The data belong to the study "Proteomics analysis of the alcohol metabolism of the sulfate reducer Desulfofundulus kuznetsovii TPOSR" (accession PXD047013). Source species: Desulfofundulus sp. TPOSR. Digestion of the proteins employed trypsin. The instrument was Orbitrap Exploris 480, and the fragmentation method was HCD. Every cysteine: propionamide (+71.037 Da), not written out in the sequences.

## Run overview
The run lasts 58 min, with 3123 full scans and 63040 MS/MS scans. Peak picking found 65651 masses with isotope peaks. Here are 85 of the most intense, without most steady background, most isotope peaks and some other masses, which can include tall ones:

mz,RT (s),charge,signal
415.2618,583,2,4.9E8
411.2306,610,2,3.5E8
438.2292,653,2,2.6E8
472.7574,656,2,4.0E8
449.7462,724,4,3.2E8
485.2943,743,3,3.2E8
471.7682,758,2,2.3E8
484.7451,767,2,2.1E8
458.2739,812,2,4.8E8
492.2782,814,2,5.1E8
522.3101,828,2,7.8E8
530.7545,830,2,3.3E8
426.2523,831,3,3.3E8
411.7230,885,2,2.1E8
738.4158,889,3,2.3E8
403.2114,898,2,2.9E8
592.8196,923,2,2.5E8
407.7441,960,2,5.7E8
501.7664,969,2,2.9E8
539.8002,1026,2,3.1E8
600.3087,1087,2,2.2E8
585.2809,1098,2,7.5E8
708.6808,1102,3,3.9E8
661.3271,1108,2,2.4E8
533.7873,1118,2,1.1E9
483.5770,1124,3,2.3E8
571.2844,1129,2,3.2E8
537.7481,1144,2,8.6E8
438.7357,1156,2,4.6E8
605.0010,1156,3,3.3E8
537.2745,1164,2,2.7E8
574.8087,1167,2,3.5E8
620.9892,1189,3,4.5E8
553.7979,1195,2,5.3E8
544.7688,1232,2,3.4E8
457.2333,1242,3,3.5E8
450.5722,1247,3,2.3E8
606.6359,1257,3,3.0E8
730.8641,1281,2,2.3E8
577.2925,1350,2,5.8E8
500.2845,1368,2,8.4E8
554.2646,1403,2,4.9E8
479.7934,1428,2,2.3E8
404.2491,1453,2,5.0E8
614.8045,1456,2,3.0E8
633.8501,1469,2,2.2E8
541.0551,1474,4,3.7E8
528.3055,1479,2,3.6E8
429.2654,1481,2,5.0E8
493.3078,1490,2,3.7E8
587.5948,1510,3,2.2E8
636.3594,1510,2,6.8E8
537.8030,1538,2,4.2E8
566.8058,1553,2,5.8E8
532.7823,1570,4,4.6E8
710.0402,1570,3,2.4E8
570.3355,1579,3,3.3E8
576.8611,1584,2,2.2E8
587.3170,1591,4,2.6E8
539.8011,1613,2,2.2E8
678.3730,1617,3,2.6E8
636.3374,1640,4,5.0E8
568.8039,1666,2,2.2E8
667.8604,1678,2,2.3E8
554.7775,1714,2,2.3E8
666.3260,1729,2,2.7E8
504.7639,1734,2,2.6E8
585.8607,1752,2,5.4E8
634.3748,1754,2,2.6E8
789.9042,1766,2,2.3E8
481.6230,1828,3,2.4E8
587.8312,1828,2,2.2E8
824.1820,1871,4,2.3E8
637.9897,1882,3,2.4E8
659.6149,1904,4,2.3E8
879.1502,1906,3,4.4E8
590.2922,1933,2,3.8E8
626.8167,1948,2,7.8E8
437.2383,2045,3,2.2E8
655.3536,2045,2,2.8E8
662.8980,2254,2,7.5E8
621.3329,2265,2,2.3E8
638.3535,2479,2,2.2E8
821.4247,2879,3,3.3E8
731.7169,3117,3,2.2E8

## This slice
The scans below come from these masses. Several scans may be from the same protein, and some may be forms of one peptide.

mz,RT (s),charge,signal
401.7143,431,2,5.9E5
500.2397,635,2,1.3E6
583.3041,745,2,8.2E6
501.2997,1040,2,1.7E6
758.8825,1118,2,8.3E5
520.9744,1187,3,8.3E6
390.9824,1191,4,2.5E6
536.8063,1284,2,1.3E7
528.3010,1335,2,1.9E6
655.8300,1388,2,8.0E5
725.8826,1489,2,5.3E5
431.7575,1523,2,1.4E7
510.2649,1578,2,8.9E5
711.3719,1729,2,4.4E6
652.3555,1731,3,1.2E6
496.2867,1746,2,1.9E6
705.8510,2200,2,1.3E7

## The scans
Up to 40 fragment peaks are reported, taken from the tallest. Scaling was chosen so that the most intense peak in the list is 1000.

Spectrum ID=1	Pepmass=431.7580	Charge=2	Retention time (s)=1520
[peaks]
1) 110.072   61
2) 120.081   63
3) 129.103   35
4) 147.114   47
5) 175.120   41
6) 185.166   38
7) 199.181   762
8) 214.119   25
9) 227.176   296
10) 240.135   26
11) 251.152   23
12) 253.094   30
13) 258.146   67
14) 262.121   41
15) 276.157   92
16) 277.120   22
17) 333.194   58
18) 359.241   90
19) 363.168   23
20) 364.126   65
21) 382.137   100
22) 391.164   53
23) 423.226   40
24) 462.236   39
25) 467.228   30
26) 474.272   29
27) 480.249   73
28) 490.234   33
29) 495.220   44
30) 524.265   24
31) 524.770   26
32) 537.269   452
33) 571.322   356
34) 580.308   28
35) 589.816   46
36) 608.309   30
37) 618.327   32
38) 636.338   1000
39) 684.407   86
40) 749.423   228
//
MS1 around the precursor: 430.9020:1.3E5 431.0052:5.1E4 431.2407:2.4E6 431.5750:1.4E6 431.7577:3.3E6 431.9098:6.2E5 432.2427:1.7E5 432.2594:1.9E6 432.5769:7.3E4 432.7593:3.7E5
Match: LLVGGFEK
Assignment confidence: 99%
From: Lysine--tRNA ligase (lysS, A0A1M6JXT7, Desulfofundulus thermosubterraneus)
Labelled peaks:
| m/z | ion |
|---|---|
| 120.081 | imm F |
| 129.103 | y1-H2O |
| 147.114 | y1 |
| 199.181 | a2 |
| 214.119 | int(VGG) |
| 227.176 | b2 |
| 258.146 | y2-H2O |
| 262.121 | int(GGF) |
| 276.157 | y2 |
| 277.120 | int(FE) |
| 391.164 | int(GGFE) |
| 423.226 | y3 |
| 462.236 | y4-H2O |
| 480.249 | y4 |
| 537.269 | y5 |
| 618.327 | y6-H2O |
| 636.338 | y6 |
| 749.423 | y7 |
Likely interfering peptide: IIEDHLPDLAR, 3+, precursor 431.24. Ions: y1 175.120, y3 359.241, y4 474.272, y5 571.322, b5 608.309, y6 684.407

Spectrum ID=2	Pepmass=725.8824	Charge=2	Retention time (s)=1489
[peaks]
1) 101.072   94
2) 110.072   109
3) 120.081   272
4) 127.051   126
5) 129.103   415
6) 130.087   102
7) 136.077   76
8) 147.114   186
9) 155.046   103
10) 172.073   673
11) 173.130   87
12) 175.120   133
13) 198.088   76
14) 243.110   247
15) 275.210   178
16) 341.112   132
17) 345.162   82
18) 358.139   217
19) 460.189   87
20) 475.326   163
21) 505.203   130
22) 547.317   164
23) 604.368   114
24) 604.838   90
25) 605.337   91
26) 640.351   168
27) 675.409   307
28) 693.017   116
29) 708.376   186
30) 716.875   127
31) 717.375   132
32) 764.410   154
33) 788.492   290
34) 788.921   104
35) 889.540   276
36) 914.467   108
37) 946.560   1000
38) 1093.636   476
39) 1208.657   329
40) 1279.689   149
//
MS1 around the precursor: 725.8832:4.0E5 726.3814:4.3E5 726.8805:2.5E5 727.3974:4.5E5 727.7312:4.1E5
Match: GNADFGTLAETVKK
Assignment confidence: 99%
From: UPF0210 protein SAMN02745219_00114 (SAMN02745219_00114, A0A1M6AEU4, Desulfofundulus thermosubterraneus)
Labelled peaks:
| m/z | ion |
|---|---|
| 120.081 | imm F |
| 129.103 | y1-H2O |
| 130.087 | y1-NH3 |
| 147.114 | y1 |
| 155.046 | b2-NH3 |
| 172.073 | b2 |
| 243.110 | b3 |
| 275.210 | y2 |
| 341.112 | b4-NH3 |
| 358.139 | b4 |
| 475.326 | y4 |
| 505.203 | b5 |
| 547.317 | y10++ |
| 604.368 | y5 |
| 604.838 | y11++ |
| 605.337 | y11++ 13C |
| 640.351 | y12++ |
| 675.409 | y6 |
| 716.875 | parent-H2O++ |
| 717.375 | parent-NH3++ |
| 788.492 | y7 |
| 889.540 | y8 |
| 946.560 | y9 |
| 1093.636 | y10 |
| 1208.657 | y11 |
| 1279.689 | y12 |

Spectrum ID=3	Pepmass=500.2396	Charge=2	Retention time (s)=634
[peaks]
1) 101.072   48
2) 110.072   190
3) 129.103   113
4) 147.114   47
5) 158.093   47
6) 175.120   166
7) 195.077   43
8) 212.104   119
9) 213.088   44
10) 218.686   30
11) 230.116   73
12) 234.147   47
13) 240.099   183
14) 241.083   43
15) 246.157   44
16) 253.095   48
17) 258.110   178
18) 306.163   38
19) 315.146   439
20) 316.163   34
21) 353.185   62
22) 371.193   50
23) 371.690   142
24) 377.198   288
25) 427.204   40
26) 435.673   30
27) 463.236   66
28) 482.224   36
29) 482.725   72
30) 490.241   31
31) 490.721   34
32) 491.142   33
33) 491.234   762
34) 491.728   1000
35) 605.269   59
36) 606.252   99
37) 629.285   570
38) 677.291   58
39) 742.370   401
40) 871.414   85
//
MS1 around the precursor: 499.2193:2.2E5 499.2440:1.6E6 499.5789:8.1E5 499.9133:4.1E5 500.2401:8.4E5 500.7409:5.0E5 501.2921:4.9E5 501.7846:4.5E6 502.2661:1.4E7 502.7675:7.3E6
Match: QEIHDAMR
Assignment confidence: 99%
From: Radical SAM core domain-containing protein (SAMN02745219_00865, A0A1M6D8U2, Desulfofundulus thermosubterraneus)
Labelled peaks:
| m/z | ion |
|---|---|
| 101.072 | a1 |
| 110.072 | imm H |
| 158.093 | y1-NH3 |
| 175.120 | y1 |
| 230.116 | a2 |
| 240.099 | b2-H2O |
| 241.083 | b2-NH3 |
| 253.095 | int(HD) |
| 258.110 | b2 |
| 306.163 | y2 |
| 315.146 | y5++ |
| 353.185 | b3-H2O |
| 371.193 | b3 |
| 371.690 | y6++ |
| 377.198 | y3 |
| 427.204 | y7-H2O++ |
| 490.241 | b4-H2O |
| 491.234 | parent-H2O++ |
| 491.728 | parent-NH3++ |
| 605.269 | b5-H2O |
| 606.252 | b5-NH3 |
| 629.285 | y5 |
| 677.291 | b6-NH3 |
| 742.370 | y6 |
| 871.414 | y7 |

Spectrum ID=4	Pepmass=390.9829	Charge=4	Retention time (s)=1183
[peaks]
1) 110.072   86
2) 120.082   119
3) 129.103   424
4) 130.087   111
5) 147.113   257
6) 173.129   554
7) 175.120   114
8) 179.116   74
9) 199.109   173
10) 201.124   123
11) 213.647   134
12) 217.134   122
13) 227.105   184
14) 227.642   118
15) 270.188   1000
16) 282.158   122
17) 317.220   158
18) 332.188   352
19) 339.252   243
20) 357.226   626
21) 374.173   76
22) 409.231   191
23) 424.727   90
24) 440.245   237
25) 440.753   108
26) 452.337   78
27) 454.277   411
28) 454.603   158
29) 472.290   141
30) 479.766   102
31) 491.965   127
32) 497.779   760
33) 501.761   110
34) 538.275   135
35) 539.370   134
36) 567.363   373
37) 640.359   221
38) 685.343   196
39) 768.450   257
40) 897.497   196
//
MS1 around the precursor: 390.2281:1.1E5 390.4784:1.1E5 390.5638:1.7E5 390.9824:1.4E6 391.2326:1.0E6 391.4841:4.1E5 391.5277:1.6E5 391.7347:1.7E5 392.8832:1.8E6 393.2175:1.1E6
Match: SLRPLPEKWHGLK
Assignment confidence: 99%
From: a variant or close relative of Lysine--tRNA ligase (lysS, A0A1M6JXT7, Desulfofundulus thermosubterraneus)
Labelled peaks:
| m/z | ion |
|---|---|
| 110.072 | imm H |
| 129.103 | y1-H2O |
| 130.087 | y1-NH3 |
| 147.113 | y1 |
| 173.129 | a2 |
| 179.116 | b3++ |
| 199.109 | int(PE-CO) |
| 201.124 | b2 |
| 227.105 | int(PE) |
| 227.642 | b4++ |
| 317.220 | y3 |
| 332.188 | y8+++ |
| 357.226 | b3 |
| 440.245 | y7-H2O++ |
| 454.277 | b4 |
| 491.965 | y12+++ |
| 497.779 | y8++ |
| 539.370 | a5 |
| 567.363 | b5 |
| 640.359 | y5 |
| 768.450 | y6 |
| 897.497 | y7 |

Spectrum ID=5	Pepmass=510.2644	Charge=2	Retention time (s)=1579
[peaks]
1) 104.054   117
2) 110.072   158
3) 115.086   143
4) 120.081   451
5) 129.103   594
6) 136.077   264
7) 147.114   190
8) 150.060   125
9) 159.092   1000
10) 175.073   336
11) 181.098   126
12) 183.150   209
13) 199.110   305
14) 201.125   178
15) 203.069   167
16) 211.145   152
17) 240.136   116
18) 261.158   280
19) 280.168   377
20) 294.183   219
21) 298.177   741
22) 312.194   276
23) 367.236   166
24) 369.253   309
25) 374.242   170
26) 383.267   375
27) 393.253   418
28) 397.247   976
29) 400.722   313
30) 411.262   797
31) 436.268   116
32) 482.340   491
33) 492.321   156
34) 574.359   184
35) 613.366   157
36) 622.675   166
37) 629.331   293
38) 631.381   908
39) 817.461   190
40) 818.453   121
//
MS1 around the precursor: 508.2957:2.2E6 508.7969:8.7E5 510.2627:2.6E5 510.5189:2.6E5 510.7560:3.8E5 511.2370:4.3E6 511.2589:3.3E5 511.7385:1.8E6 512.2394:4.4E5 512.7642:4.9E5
Match: DSWGTVLNK
Assignment confidence: 95%
From: Lysine--tRNA ligase (lysS, A0A1M6JXT7, Desulfofundulus thermosubterraneus)
Labelled peaks:
| m/z | ion |
|---|---|
| 129.103 | y1-H2O |
| 147.114 | y1 |
| 159.092 | imm W |
| 175.073 | a2 |
| 203.069 | b2 |
| 261.158 | y2 |
| 374.242 | y3 |
| 400.722 | y7-NH3++ |
| 574.359 | y5 |
| 613.366 | y6-H2O |
| 631.381 | y6 |
| 817.461 | y7 |

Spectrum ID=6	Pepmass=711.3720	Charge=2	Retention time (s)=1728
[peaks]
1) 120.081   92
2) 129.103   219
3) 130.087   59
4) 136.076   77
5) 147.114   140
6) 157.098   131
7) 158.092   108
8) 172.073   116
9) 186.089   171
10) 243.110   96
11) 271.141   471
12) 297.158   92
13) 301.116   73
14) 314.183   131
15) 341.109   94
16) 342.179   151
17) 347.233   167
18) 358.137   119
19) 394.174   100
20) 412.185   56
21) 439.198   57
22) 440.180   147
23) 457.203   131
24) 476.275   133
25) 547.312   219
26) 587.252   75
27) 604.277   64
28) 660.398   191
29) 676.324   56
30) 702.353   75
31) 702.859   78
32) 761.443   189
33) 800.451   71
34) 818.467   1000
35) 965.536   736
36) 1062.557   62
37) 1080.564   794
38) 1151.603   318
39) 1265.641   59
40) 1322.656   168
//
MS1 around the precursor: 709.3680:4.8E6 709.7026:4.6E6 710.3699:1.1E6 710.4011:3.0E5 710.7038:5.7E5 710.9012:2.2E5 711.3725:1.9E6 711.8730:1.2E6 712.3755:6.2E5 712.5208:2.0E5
Match: VGNADFGTLAETVK
Assignment confidence: 99%
From: UPF0210 protein SAMN02745219_00114 (SAMN02745219_00114, A0A1M6AEU4, Desulfofundulus thermosubterraneus)
Labelled peaks:
| m/z | ion |
|---|---|
| 120.081 | imm F |
| 129.103 | a2 |
| 130.087 | y1-NH3 |
| 147.114 | y1 |
| 157.098 | b2 |
| 158.092 | int(NA-CO) |
| 172.073 | int(GN) |
| 186.089 | int(NA) |
| 243.110 | int(GNA) |
| 271.141 | b3 |
| 301.116 | int(NAD) |
| 314.183 | a4 |
| 342.179 | b4 |
| 347.233 | y3 |
| 358.137 | int(GNAD) |
| 439.198 | b5-H2O |
| 440.180 | b5-NH3 |
| 457.203 | b5 |
| 476.275 | y4 |
| 547.312 | y5 |
| 587.252 | b6-NH3 |
| 604.277 | b6 |
| 660.398 | y6 |
| 702.859 | parent-NH3++ |
| 761.443 | y7 |
| 800.451 | y8-H2O |
| 818.467 | y8 |
| 965.536 | y9 |
| 1062.557 | y10-H2O |
| 1080.564 | y10 |
| 1151.603 | y11 |
| 1265.641 | y12 |
| 1322.656 | y13 |

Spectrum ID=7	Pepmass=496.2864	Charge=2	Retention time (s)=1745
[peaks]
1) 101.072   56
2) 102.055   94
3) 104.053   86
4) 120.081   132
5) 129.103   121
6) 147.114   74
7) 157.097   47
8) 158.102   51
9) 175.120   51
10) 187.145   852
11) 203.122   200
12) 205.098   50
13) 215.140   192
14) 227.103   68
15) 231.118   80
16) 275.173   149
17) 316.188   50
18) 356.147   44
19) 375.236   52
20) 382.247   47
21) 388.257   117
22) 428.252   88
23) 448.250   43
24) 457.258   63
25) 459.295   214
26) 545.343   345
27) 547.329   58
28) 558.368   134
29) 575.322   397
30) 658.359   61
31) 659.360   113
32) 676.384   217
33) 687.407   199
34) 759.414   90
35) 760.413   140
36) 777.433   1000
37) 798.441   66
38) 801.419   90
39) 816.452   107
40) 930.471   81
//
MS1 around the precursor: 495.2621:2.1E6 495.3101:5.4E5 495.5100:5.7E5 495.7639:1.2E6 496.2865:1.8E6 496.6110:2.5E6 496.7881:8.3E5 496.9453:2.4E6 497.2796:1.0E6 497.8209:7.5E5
Match: TITMGISLR
Assignment confidence: 99%
From: UPF0210 protein SAMN02745219_00114 (SAMN02745219_00114, A0A1M6AEU4, Desulfofundulus thermosubterraneus)
Labelled peaks:
| m/z | ion |
|---|---|
| 104.053 | imm M |
| 175.120 | y1 |
| 187.145 | a2 |
| 215.140 | b2 |
| 316.188 | b3 |
| 375.236 | y3 |
| 545.343 | y5 |
| 659.360 | y6-NH3 |
| 676.384 | y6 |
| 759.414 | y7-H2O |
| 760.413 | y7-NH3 |
| 777.433 | y7 |
Likely interfering peptide: KLADFPEEVALGAK, 3+, precursor 496.61. Ions: y1 147.114, y3 275.173, y4 388.257, b4 428.252, y5 459.295, b5 575.322, y7 687.407, b7 801.419, y8 816.452

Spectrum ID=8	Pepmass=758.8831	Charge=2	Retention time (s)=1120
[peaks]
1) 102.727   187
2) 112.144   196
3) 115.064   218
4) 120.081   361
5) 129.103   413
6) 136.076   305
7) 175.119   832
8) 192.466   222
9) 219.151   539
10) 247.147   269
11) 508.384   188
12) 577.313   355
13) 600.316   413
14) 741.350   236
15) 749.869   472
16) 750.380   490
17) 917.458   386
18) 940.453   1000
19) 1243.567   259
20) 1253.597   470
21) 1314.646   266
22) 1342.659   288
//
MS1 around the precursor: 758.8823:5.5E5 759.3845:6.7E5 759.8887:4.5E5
Match: FVSSRPGGEYYVR
Assignment confidence: 90%
From: Radical SAM core domain-containing protein (SAMN02745219_00865, A0A1M6D8U2, Desulfofundulus thermosubterraneus)
Labelled peaks:
| m/z | ion |
|---|---|
| 120.081 | imm F |
| 136.076 | imm Y |
| 175.119 | y1 |
| 219.151 | a2 |
| 247.147 | b2 |
| 577.313 | b5 |
| 600.316 | y4 |
| 749.869 | parent-H2O++ |
| 750.380 | parent-NH3++ |
| 917.458 | b9 |
| 940.453 | y8 |
| 1243.567 | b11 |
| 1253.597 | y11-NH3 |
| 1314.646 | a12 |
| 1342.659 | b12 |

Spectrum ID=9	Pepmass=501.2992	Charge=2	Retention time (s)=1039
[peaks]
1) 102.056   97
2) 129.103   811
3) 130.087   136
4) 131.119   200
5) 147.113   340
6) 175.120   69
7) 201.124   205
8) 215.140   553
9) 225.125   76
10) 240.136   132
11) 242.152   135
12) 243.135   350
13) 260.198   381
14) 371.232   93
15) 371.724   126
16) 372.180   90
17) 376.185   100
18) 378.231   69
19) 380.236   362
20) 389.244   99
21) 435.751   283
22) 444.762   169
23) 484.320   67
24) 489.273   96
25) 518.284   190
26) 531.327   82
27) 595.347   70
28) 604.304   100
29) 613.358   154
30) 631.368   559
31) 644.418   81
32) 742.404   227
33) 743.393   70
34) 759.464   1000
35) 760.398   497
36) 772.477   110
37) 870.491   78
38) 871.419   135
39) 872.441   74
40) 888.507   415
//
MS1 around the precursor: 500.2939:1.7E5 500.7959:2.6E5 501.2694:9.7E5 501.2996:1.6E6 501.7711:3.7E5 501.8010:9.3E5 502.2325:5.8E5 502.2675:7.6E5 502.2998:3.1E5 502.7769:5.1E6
Match: LEKLEELK
Assignment confidence: 99%
From: Lysine--tRNA ligase (lysS, A0A1M6JXT7, Desulfofundulus thermosubterraneus)
Labelled peaks:
| m/z | ion |
|---|---|
| 102.056 | imm E |
| 129.103 | y1-H2O |
| 130.087 | y1-NH3 |
| 147.113 | y1 |
| 215.140 | a2 |
| 225.125 | b2-H2O |
| 243.135 | b2 |
| 260.198 | y2 |
| 371.232 | b3 |
| 371.724 | y6-NH3++ |
| 372.180 | int(LEE) |
| 380.236 | y6++ |
| 389.244 | y3 |
| 435.751 | y7-H2O++ |
| 444.762 | y7++ |
| 484.320 | b4 |
| 518.284 | y4 |
| 595.347 | b5-H2O |
| 613.358 | b5 |
| 631.368 | y5 |
| 742.404 | b6 |
| 759.464 | y6 |
| 870.491 | y7-H2O |
| 888.507 | y7 |

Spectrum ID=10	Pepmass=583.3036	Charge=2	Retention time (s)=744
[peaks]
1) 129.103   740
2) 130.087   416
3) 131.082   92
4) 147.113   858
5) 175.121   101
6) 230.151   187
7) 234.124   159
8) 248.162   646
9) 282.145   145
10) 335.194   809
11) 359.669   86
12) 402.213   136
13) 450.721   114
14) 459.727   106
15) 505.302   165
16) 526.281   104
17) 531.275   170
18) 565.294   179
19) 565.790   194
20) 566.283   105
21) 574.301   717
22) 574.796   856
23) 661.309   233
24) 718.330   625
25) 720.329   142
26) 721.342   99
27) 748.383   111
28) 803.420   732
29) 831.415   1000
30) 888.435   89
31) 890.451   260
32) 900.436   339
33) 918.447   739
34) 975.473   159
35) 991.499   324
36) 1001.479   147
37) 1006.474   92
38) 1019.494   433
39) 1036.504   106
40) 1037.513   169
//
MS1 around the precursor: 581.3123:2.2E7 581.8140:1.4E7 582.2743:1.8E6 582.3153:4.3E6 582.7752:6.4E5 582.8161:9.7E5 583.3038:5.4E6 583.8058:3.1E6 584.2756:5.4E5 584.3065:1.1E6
Match: NFRNEGISTK
Assignment confidence: 99%
From: Lysine--tRNA ligase (lysS, A0A1M6JXT7, Desulfofundulus thermosubterraneus)
Labelled peaks:
| m/z | ion |
|---|---|
| 129.103 | y1-H2O |
| 130.087 | y1-NH3 |
| 147.113 | y1 |
| 230.151 | y2-H2O |
| 234.124 | a2 |
| 248.162 | y2 |
| 335.194 | y3 |
| 359.669 | b6++ |
| 450.721 | b8-H2O++ |
| 459.727 | b8++ |
| 505.302 | y5 |
| 526.281 | y9++ |
| 574.301 | parent-H2O++ |
| 574.796 | parent-NH3++ |
| 661.309 | b5 |
| 718.330 | b6 |
| 748.383 | y7 |
| 803.420 | a7 |
| 831.415 | b7 |
| 890.451 | a8 |
| 900.436 | b8-H2O |
| 918.447 | b8 |
| 991.499 | a9 |
| 1001.479 | b9-H2O |
| 1019.494 | b9 |

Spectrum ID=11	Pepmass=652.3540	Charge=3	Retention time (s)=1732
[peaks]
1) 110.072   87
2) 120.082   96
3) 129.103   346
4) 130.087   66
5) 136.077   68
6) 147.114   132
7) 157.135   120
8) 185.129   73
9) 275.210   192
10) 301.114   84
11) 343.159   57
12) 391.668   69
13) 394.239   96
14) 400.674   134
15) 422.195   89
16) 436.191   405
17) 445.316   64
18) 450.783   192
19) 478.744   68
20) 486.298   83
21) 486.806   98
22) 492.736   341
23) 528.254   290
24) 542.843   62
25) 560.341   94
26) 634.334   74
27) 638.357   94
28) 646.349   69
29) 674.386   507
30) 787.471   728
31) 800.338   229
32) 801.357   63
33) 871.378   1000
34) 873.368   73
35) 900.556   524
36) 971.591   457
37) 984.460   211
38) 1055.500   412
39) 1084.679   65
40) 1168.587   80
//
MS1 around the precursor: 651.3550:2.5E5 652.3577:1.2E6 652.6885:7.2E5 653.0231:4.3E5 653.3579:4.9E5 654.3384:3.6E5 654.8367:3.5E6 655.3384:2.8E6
Match: CGTHGTTAALALLNDAVKK
Assignment confidence: 99%
From: UPF0210 protein SAMN02745219_00114 (SAMN02745219_00114, A0A1M6AEU4, Desulfofundulus thermosubterraneus)
Labelled peaks:
| m/z | ion |
|---|---|
| 110.072 | imm H |
| 129.103 | y1-H2O |
| 130.087 | y1-NH3 |
| 147.114 | y1 |
| 157.135 | int(AL-CO) |
| 185.129 | int(AL) |
| 275.210 | y2 |
| 301.114 | int(NDA) |
| 391.668 | b8-H2O++ |
| 394.239 | y7++ |
| 400.674 | b8++ |
| 436.191 | b9++ |
| 445.316 | y4 |
| 450.783 | y8++ |
| 486.298 | y9++ |
| 492.736 | b10++ |
| 528.254 | b11++ |
| 542.843 | y10++ |
| 560.341 | y5 |
| 646.349 | parent-H2O+++ |
| 674.386 | y6 |
| 787.471 | y7 |
| 800.338 | b8 |
| 871.378 | b9 |
| 900.556 | y8 |
| 971.591 | y9 |
| 984.460 | b10 |
| 1055.500 | b11 |
| 1084.679 | y10 |
| 1168.587 | b12 |

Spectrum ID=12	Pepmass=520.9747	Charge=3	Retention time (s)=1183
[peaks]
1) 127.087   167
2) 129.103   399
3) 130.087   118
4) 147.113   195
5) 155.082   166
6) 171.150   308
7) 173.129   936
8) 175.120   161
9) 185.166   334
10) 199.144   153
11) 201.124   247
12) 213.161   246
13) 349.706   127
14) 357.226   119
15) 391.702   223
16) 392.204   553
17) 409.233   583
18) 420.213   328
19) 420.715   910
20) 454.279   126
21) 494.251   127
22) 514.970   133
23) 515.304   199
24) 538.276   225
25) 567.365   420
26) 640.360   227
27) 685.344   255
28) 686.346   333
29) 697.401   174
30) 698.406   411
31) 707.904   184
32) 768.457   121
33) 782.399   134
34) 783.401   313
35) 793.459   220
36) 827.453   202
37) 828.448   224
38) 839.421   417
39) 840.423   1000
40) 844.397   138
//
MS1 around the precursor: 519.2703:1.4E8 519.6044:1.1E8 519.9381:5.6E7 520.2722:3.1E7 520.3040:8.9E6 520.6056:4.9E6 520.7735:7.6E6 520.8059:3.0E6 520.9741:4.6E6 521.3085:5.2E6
Same neutral mass as scan 4, at another charge and at about the same time. The peaks in common include that scan's b2, b3, b4, b5, y1, y5 and y6.
Match: SLRPLPEKWHGLK
Assignment confidence: 99%
From: a variant or close relative of Lysine--tRNA ligase (lysS, A0A1M6JXT7, Desulfofundulus thermosubterraneus)
Labelled peaks:
| m/z | ion |
|---|---|
| 129.103 | y1-H2O |
| 130.087 | y1-NH3 |
| 147.113 | y1 |
| 173.129 | a2 |
| 201.124 | b2 |
| 357.226 | b3 |
| 454.279 | b4 |
| 494.251 | int(WHGL) |
| 514.970 | parent-H2O+++ |
| 515.304 | parent-NH3+++ |
| 567.365 | b5 |
| 640.360 | y5 |
| 707.904 | b12++ |
| 768.457 | y6 |
| 793.459 | b7 |
Likely interfering peptide: SLGPFEPHR, 2+, precursor 520.27. Ions: y1 175.120, y3 409.233, y4 538.276, y5 685.344, y6 782.399, y7 839.421

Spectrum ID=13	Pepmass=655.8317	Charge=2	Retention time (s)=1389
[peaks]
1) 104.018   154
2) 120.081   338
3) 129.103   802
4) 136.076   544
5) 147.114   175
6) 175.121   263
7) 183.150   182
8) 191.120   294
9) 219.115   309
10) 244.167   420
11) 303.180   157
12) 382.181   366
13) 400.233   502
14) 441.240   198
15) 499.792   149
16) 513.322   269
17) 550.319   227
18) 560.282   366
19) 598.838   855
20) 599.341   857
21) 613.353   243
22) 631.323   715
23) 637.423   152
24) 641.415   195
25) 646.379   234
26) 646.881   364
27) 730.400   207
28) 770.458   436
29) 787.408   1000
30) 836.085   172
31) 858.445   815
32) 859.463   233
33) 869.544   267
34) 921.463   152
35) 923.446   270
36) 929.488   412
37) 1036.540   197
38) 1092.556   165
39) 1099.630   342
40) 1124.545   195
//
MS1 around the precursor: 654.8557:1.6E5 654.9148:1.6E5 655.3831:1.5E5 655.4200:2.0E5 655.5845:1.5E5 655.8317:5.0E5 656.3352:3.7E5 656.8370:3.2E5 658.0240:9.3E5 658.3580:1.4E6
Match: AFYAAGVAGAEGAR
Assignment confidence: 99%
From: O-antigen ligase (SAMN02745219_03212, A0A1M6LQ61, Desulfofundulus thermosubterraneus)
Labelled peaks:
| m/z | ion |
|---|---|
| 120.081 | imm F |
| 136.076 | imm Y |
| 175.121 | y1 |
| 191.120 | a2 |
| 219.115 | b2 |
| 303.180 | y3 |
| 382.181 | b3 |
| 560.282 | y6 |
| 631.323 | y7 |
| 730.400 | y8 |
| 787.408 | y9 |
| 858.445 | y10 |
| 929.488 | y11 |
| 1092.556 | y12 |

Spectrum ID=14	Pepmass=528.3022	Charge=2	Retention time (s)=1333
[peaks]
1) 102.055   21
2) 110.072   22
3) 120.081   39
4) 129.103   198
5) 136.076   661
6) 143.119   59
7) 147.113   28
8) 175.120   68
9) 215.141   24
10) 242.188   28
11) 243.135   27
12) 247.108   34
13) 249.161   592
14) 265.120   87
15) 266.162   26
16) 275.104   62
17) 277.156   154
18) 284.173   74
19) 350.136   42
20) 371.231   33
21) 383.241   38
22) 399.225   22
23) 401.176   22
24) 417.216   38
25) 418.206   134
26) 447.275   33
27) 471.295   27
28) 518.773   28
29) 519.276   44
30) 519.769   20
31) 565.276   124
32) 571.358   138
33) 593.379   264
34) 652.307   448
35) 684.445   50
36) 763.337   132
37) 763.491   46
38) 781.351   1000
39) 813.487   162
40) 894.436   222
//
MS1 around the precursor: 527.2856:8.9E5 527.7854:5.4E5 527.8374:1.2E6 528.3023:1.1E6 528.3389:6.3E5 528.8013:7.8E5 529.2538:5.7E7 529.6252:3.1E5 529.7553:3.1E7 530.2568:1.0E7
Match: EYGIPIVHK
Assignment confidence: 99%
From: UPF0210 protein SAMN02745219_00114 (SAMN02745219_00114, A0A1M6AEU4, Desulfofundulus thermosubterraneus)
Labelled peaks:
| m/z | ion |
|---|---|
| 102.055 | a1 |
| 110.072 | imm H |
| 129.103 | y1-H2O |
| 136.076 | imm Y |
| 147.113 | y1 |
| 265.120 | a2 |
| 266.162 | y2-H2O |
| 275.104 | b2-H2O |
| 284.173 | y2 |
| 350.136 | b3 |
| 383.241 | y3 |
| 447.275 | int(PIVH) |
| 593.379 | y5 |
| 763.491 | y7 |
Likely interfering peptide: LKELPVSLR, 2+, precursor 527.84. Ions: y1 175.120, b2 242.188, b3 371.231, y5 571.358, y6 684.445, y7 813.487

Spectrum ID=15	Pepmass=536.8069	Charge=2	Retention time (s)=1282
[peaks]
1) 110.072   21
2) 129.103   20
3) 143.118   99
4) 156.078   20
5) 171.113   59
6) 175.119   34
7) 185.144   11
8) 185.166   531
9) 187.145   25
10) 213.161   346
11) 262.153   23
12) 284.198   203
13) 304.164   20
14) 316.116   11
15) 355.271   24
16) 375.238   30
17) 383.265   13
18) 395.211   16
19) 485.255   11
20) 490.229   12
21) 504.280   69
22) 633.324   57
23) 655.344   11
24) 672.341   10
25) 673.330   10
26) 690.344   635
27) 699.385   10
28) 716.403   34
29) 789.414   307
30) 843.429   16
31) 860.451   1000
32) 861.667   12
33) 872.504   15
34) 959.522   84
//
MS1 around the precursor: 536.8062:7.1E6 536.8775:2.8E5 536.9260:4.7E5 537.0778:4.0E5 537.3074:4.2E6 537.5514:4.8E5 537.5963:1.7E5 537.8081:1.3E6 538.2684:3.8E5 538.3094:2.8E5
Match: LVAVGEEISR
Assignment confidence: 99%
From: UPF0210 protein SAMN02745219_00114 (SAMN02745219_00114, A0A1M6AEU4, Desulfofundulus thermosubterraneus)
Labelled peaks:
| m/z | ion |
|---|---|
| 143.118 | int(VA-CO) |
| 171.113 | int(VA) |
| 175.119 | y1 |
| 185.166 | a2 |
| 213.161 | b2 |
| 262.153 | y2 |
| 284.198 | b3 |
| 316.116 | int(GEE) |
| 355.271 | a4 |
| 375.238 | y3 |
| 383.265 | b4 |
| 395.211 | y7++ |
| 504.280 | y4 |
| 633.324 | y5 |
| 690.344 | y6 |
| 789.414 | y7 |
| 843.429 | y8-NH3 |
| 860.451 | y8 |
| 959.522 | y9 |

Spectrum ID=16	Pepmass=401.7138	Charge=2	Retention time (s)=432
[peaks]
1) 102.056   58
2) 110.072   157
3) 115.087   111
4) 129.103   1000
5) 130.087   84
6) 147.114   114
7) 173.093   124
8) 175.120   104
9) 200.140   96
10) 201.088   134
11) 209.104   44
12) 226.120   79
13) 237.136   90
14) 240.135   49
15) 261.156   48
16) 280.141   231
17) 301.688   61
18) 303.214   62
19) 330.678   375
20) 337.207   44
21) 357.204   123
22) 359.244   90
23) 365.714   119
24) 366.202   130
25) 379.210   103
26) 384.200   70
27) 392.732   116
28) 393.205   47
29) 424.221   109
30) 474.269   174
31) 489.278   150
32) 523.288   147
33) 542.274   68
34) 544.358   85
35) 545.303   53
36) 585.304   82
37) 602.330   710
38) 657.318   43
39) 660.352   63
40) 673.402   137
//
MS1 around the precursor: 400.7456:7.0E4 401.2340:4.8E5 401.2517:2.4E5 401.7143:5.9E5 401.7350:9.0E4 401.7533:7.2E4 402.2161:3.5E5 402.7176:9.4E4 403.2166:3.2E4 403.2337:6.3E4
Match: AAHVYNK
Assignment confidence: 90%
From: Radical SAM core domain-containing protein (SAMN02745219_00865, A0A1M6D8U2, Desulfofundulus thermosubterraneus)
Labelled peaks:
| m/z | ion |
|---|---|
| 110.072 | imm H |
| 115.087 | a2 |
| 129.103 | y1-H2O |
| 130.087 | y1-NH3 |
| 147.114 | y1 |
| 261.156 | y2 |
| 280.141 | b3 |
| 330.678 | y5++ |
| 379.210 | b4 |
| 393.205 | parent-NH3++ |
| 424.221 | y3 |
| 523.288 | y4 |
| 542.274 | b5 |
| 660.352 | y5 |

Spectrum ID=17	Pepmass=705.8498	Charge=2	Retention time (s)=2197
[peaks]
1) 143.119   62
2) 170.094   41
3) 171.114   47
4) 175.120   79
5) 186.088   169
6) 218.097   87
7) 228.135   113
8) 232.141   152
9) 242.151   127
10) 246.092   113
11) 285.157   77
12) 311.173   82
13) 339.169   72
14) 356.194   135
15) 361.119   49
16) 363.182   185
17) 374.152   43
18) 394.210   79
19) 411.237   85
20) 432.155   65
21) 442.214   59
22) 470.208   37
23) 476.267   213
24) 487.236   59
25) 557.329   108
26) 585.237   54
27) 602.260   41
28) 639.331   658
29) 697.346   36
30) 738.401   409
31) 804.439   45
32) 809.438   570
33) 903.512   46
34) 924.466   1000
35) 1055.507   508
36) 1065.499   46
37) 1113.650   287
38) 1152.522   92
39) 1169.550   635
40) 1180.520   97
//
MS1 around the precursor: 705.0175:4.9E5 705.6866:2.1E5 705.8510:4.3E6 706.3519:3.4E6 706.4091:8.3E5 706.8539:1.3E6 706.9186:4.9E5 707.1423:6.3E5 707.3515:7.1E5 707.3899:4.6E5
Match: AGINMDAVYLMGR
Assignment confidence: 99%
From: UPF0210 protein SAMN02745219_00114 (SAMN02745219_00114, A0A1M6AEU4, Desulfofundulus thermosubterraneus)
Labelled peaks:
| m/z | ion |
|---|---|
| 143.119 | int(GI-CO) |
| 171.114 | int(GI) |
| 175.120 | y1 |
| 218.097 | int(NM-CO) |
| 228.135 | int(IN) |
| 232.141 | y2 |
| 242.151 | b3 |
| 246.092 | int(NM) |
| 285.157 | int(GIN) |
| 339.169 | b4-NH3 |
| 356.194 | b4 |
| 361.119 | int(NMD) |
| 363.182 | y3 |
| 432.155 | int(NMDA) |
| 470.208 | b5-NH3 |
| 476.267 | y4 |
| 487.236 | b5 |
| 585.237 | b6-NH3 |
| 602.260 | b6 |
| 639.331 | y5 |
| 738.401 | y6 |
| 809.438 | y7 |
| 924.466 | y8 |
| 1055.507 | y9 |
| 1152.522 | y10-NH3 |
| 1169.550 | y10 |

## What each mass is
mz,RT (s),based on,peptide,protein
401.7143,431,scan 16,AAHVYNK,Radical SAM core domain-containing protein (A0A1M6D8U2)
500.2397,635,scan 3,QEIHDAMR,Radical SAM core domain-containing protein (A0A1M6D8U2)
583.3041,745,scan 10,NFRNEGISTK,lysS
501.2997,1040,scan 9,LEKLEELK,lysS
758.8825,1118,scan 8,FVSSRPGGEYYVR,Radical SAM core domain-containing protein (A0A1M6D8U2)
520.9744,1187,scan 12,SLRPLPEKWHGLK,a variant or close relative of lysS
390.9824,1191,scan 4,SLRPLPEKWHGLK,a variant or close relative of lysS
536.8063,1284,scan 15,LVAVGEEISR,UPF0210 protein SAMN02745219_00114 (A0A1M6AEU4)
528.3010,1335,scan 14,EYGIPIVHK,UPF0210 protein SAMN02745219_00114 (A0A1M6AEU4)
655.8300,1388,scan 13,AFYAAGVAGAEGAR,O-antigen ligase (A0A1M6LQ61)
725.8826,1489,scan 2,GNADFGTLAETVKK,UPF0210 protein SAMN02745219_00114 (A0A1M6AEU4)
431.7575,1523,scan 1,LLVGGFEK,lysS
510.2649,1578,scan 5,DSWGTVLNK,lysS
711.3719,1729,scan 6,VGNADFGTLAETVK,UPF0210 protein SAMN02745219_00114 (A0A1M6AEU4)
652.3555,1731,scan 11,CGTHGTTAALALLNDAVKK,UPF0210 protein SAMN02745219_00114 (A0A1M6AEU4)
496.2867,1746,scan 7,TITMGISLR,UPF0210 protein SAMN02745219_00114 (A0A1M6AEU4)
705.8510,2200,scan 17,AGINMDAVYLMGR,UPF0210 protein SAMN02745219_00114 (A0A1M6AEU4)

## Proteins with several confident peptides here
- Scans 1, 4, 5, 9, 10 and 12: 5 peptides of Lysine--tRNA ligase (lysS, A0A1M6JXT7, Desulfofundulus thermosubterraneus) or of its close relatives.
- Scans 2, 6, 7, 11, 14, 15 and 17: 7 peptides of UPF0210 protein SAMN02745219_00114 (SAMN02745219_00114, A0A1M6AEU4, Desulfofundulus thermosubterraneus). These scans cover residues 23-31, 56-74, 155-167, 231-245 and 298-316 of its 452 residues.
- Scans 3, 8 and 16: 3 peptides of Radical SAM core domain-containing protein (SAMN02745219_00865, A0A1M6D8U2, Desulfofundulus thermosubterraneus). These scans cover residues 212-219, 238-250 and 388-394 of its 451 residues.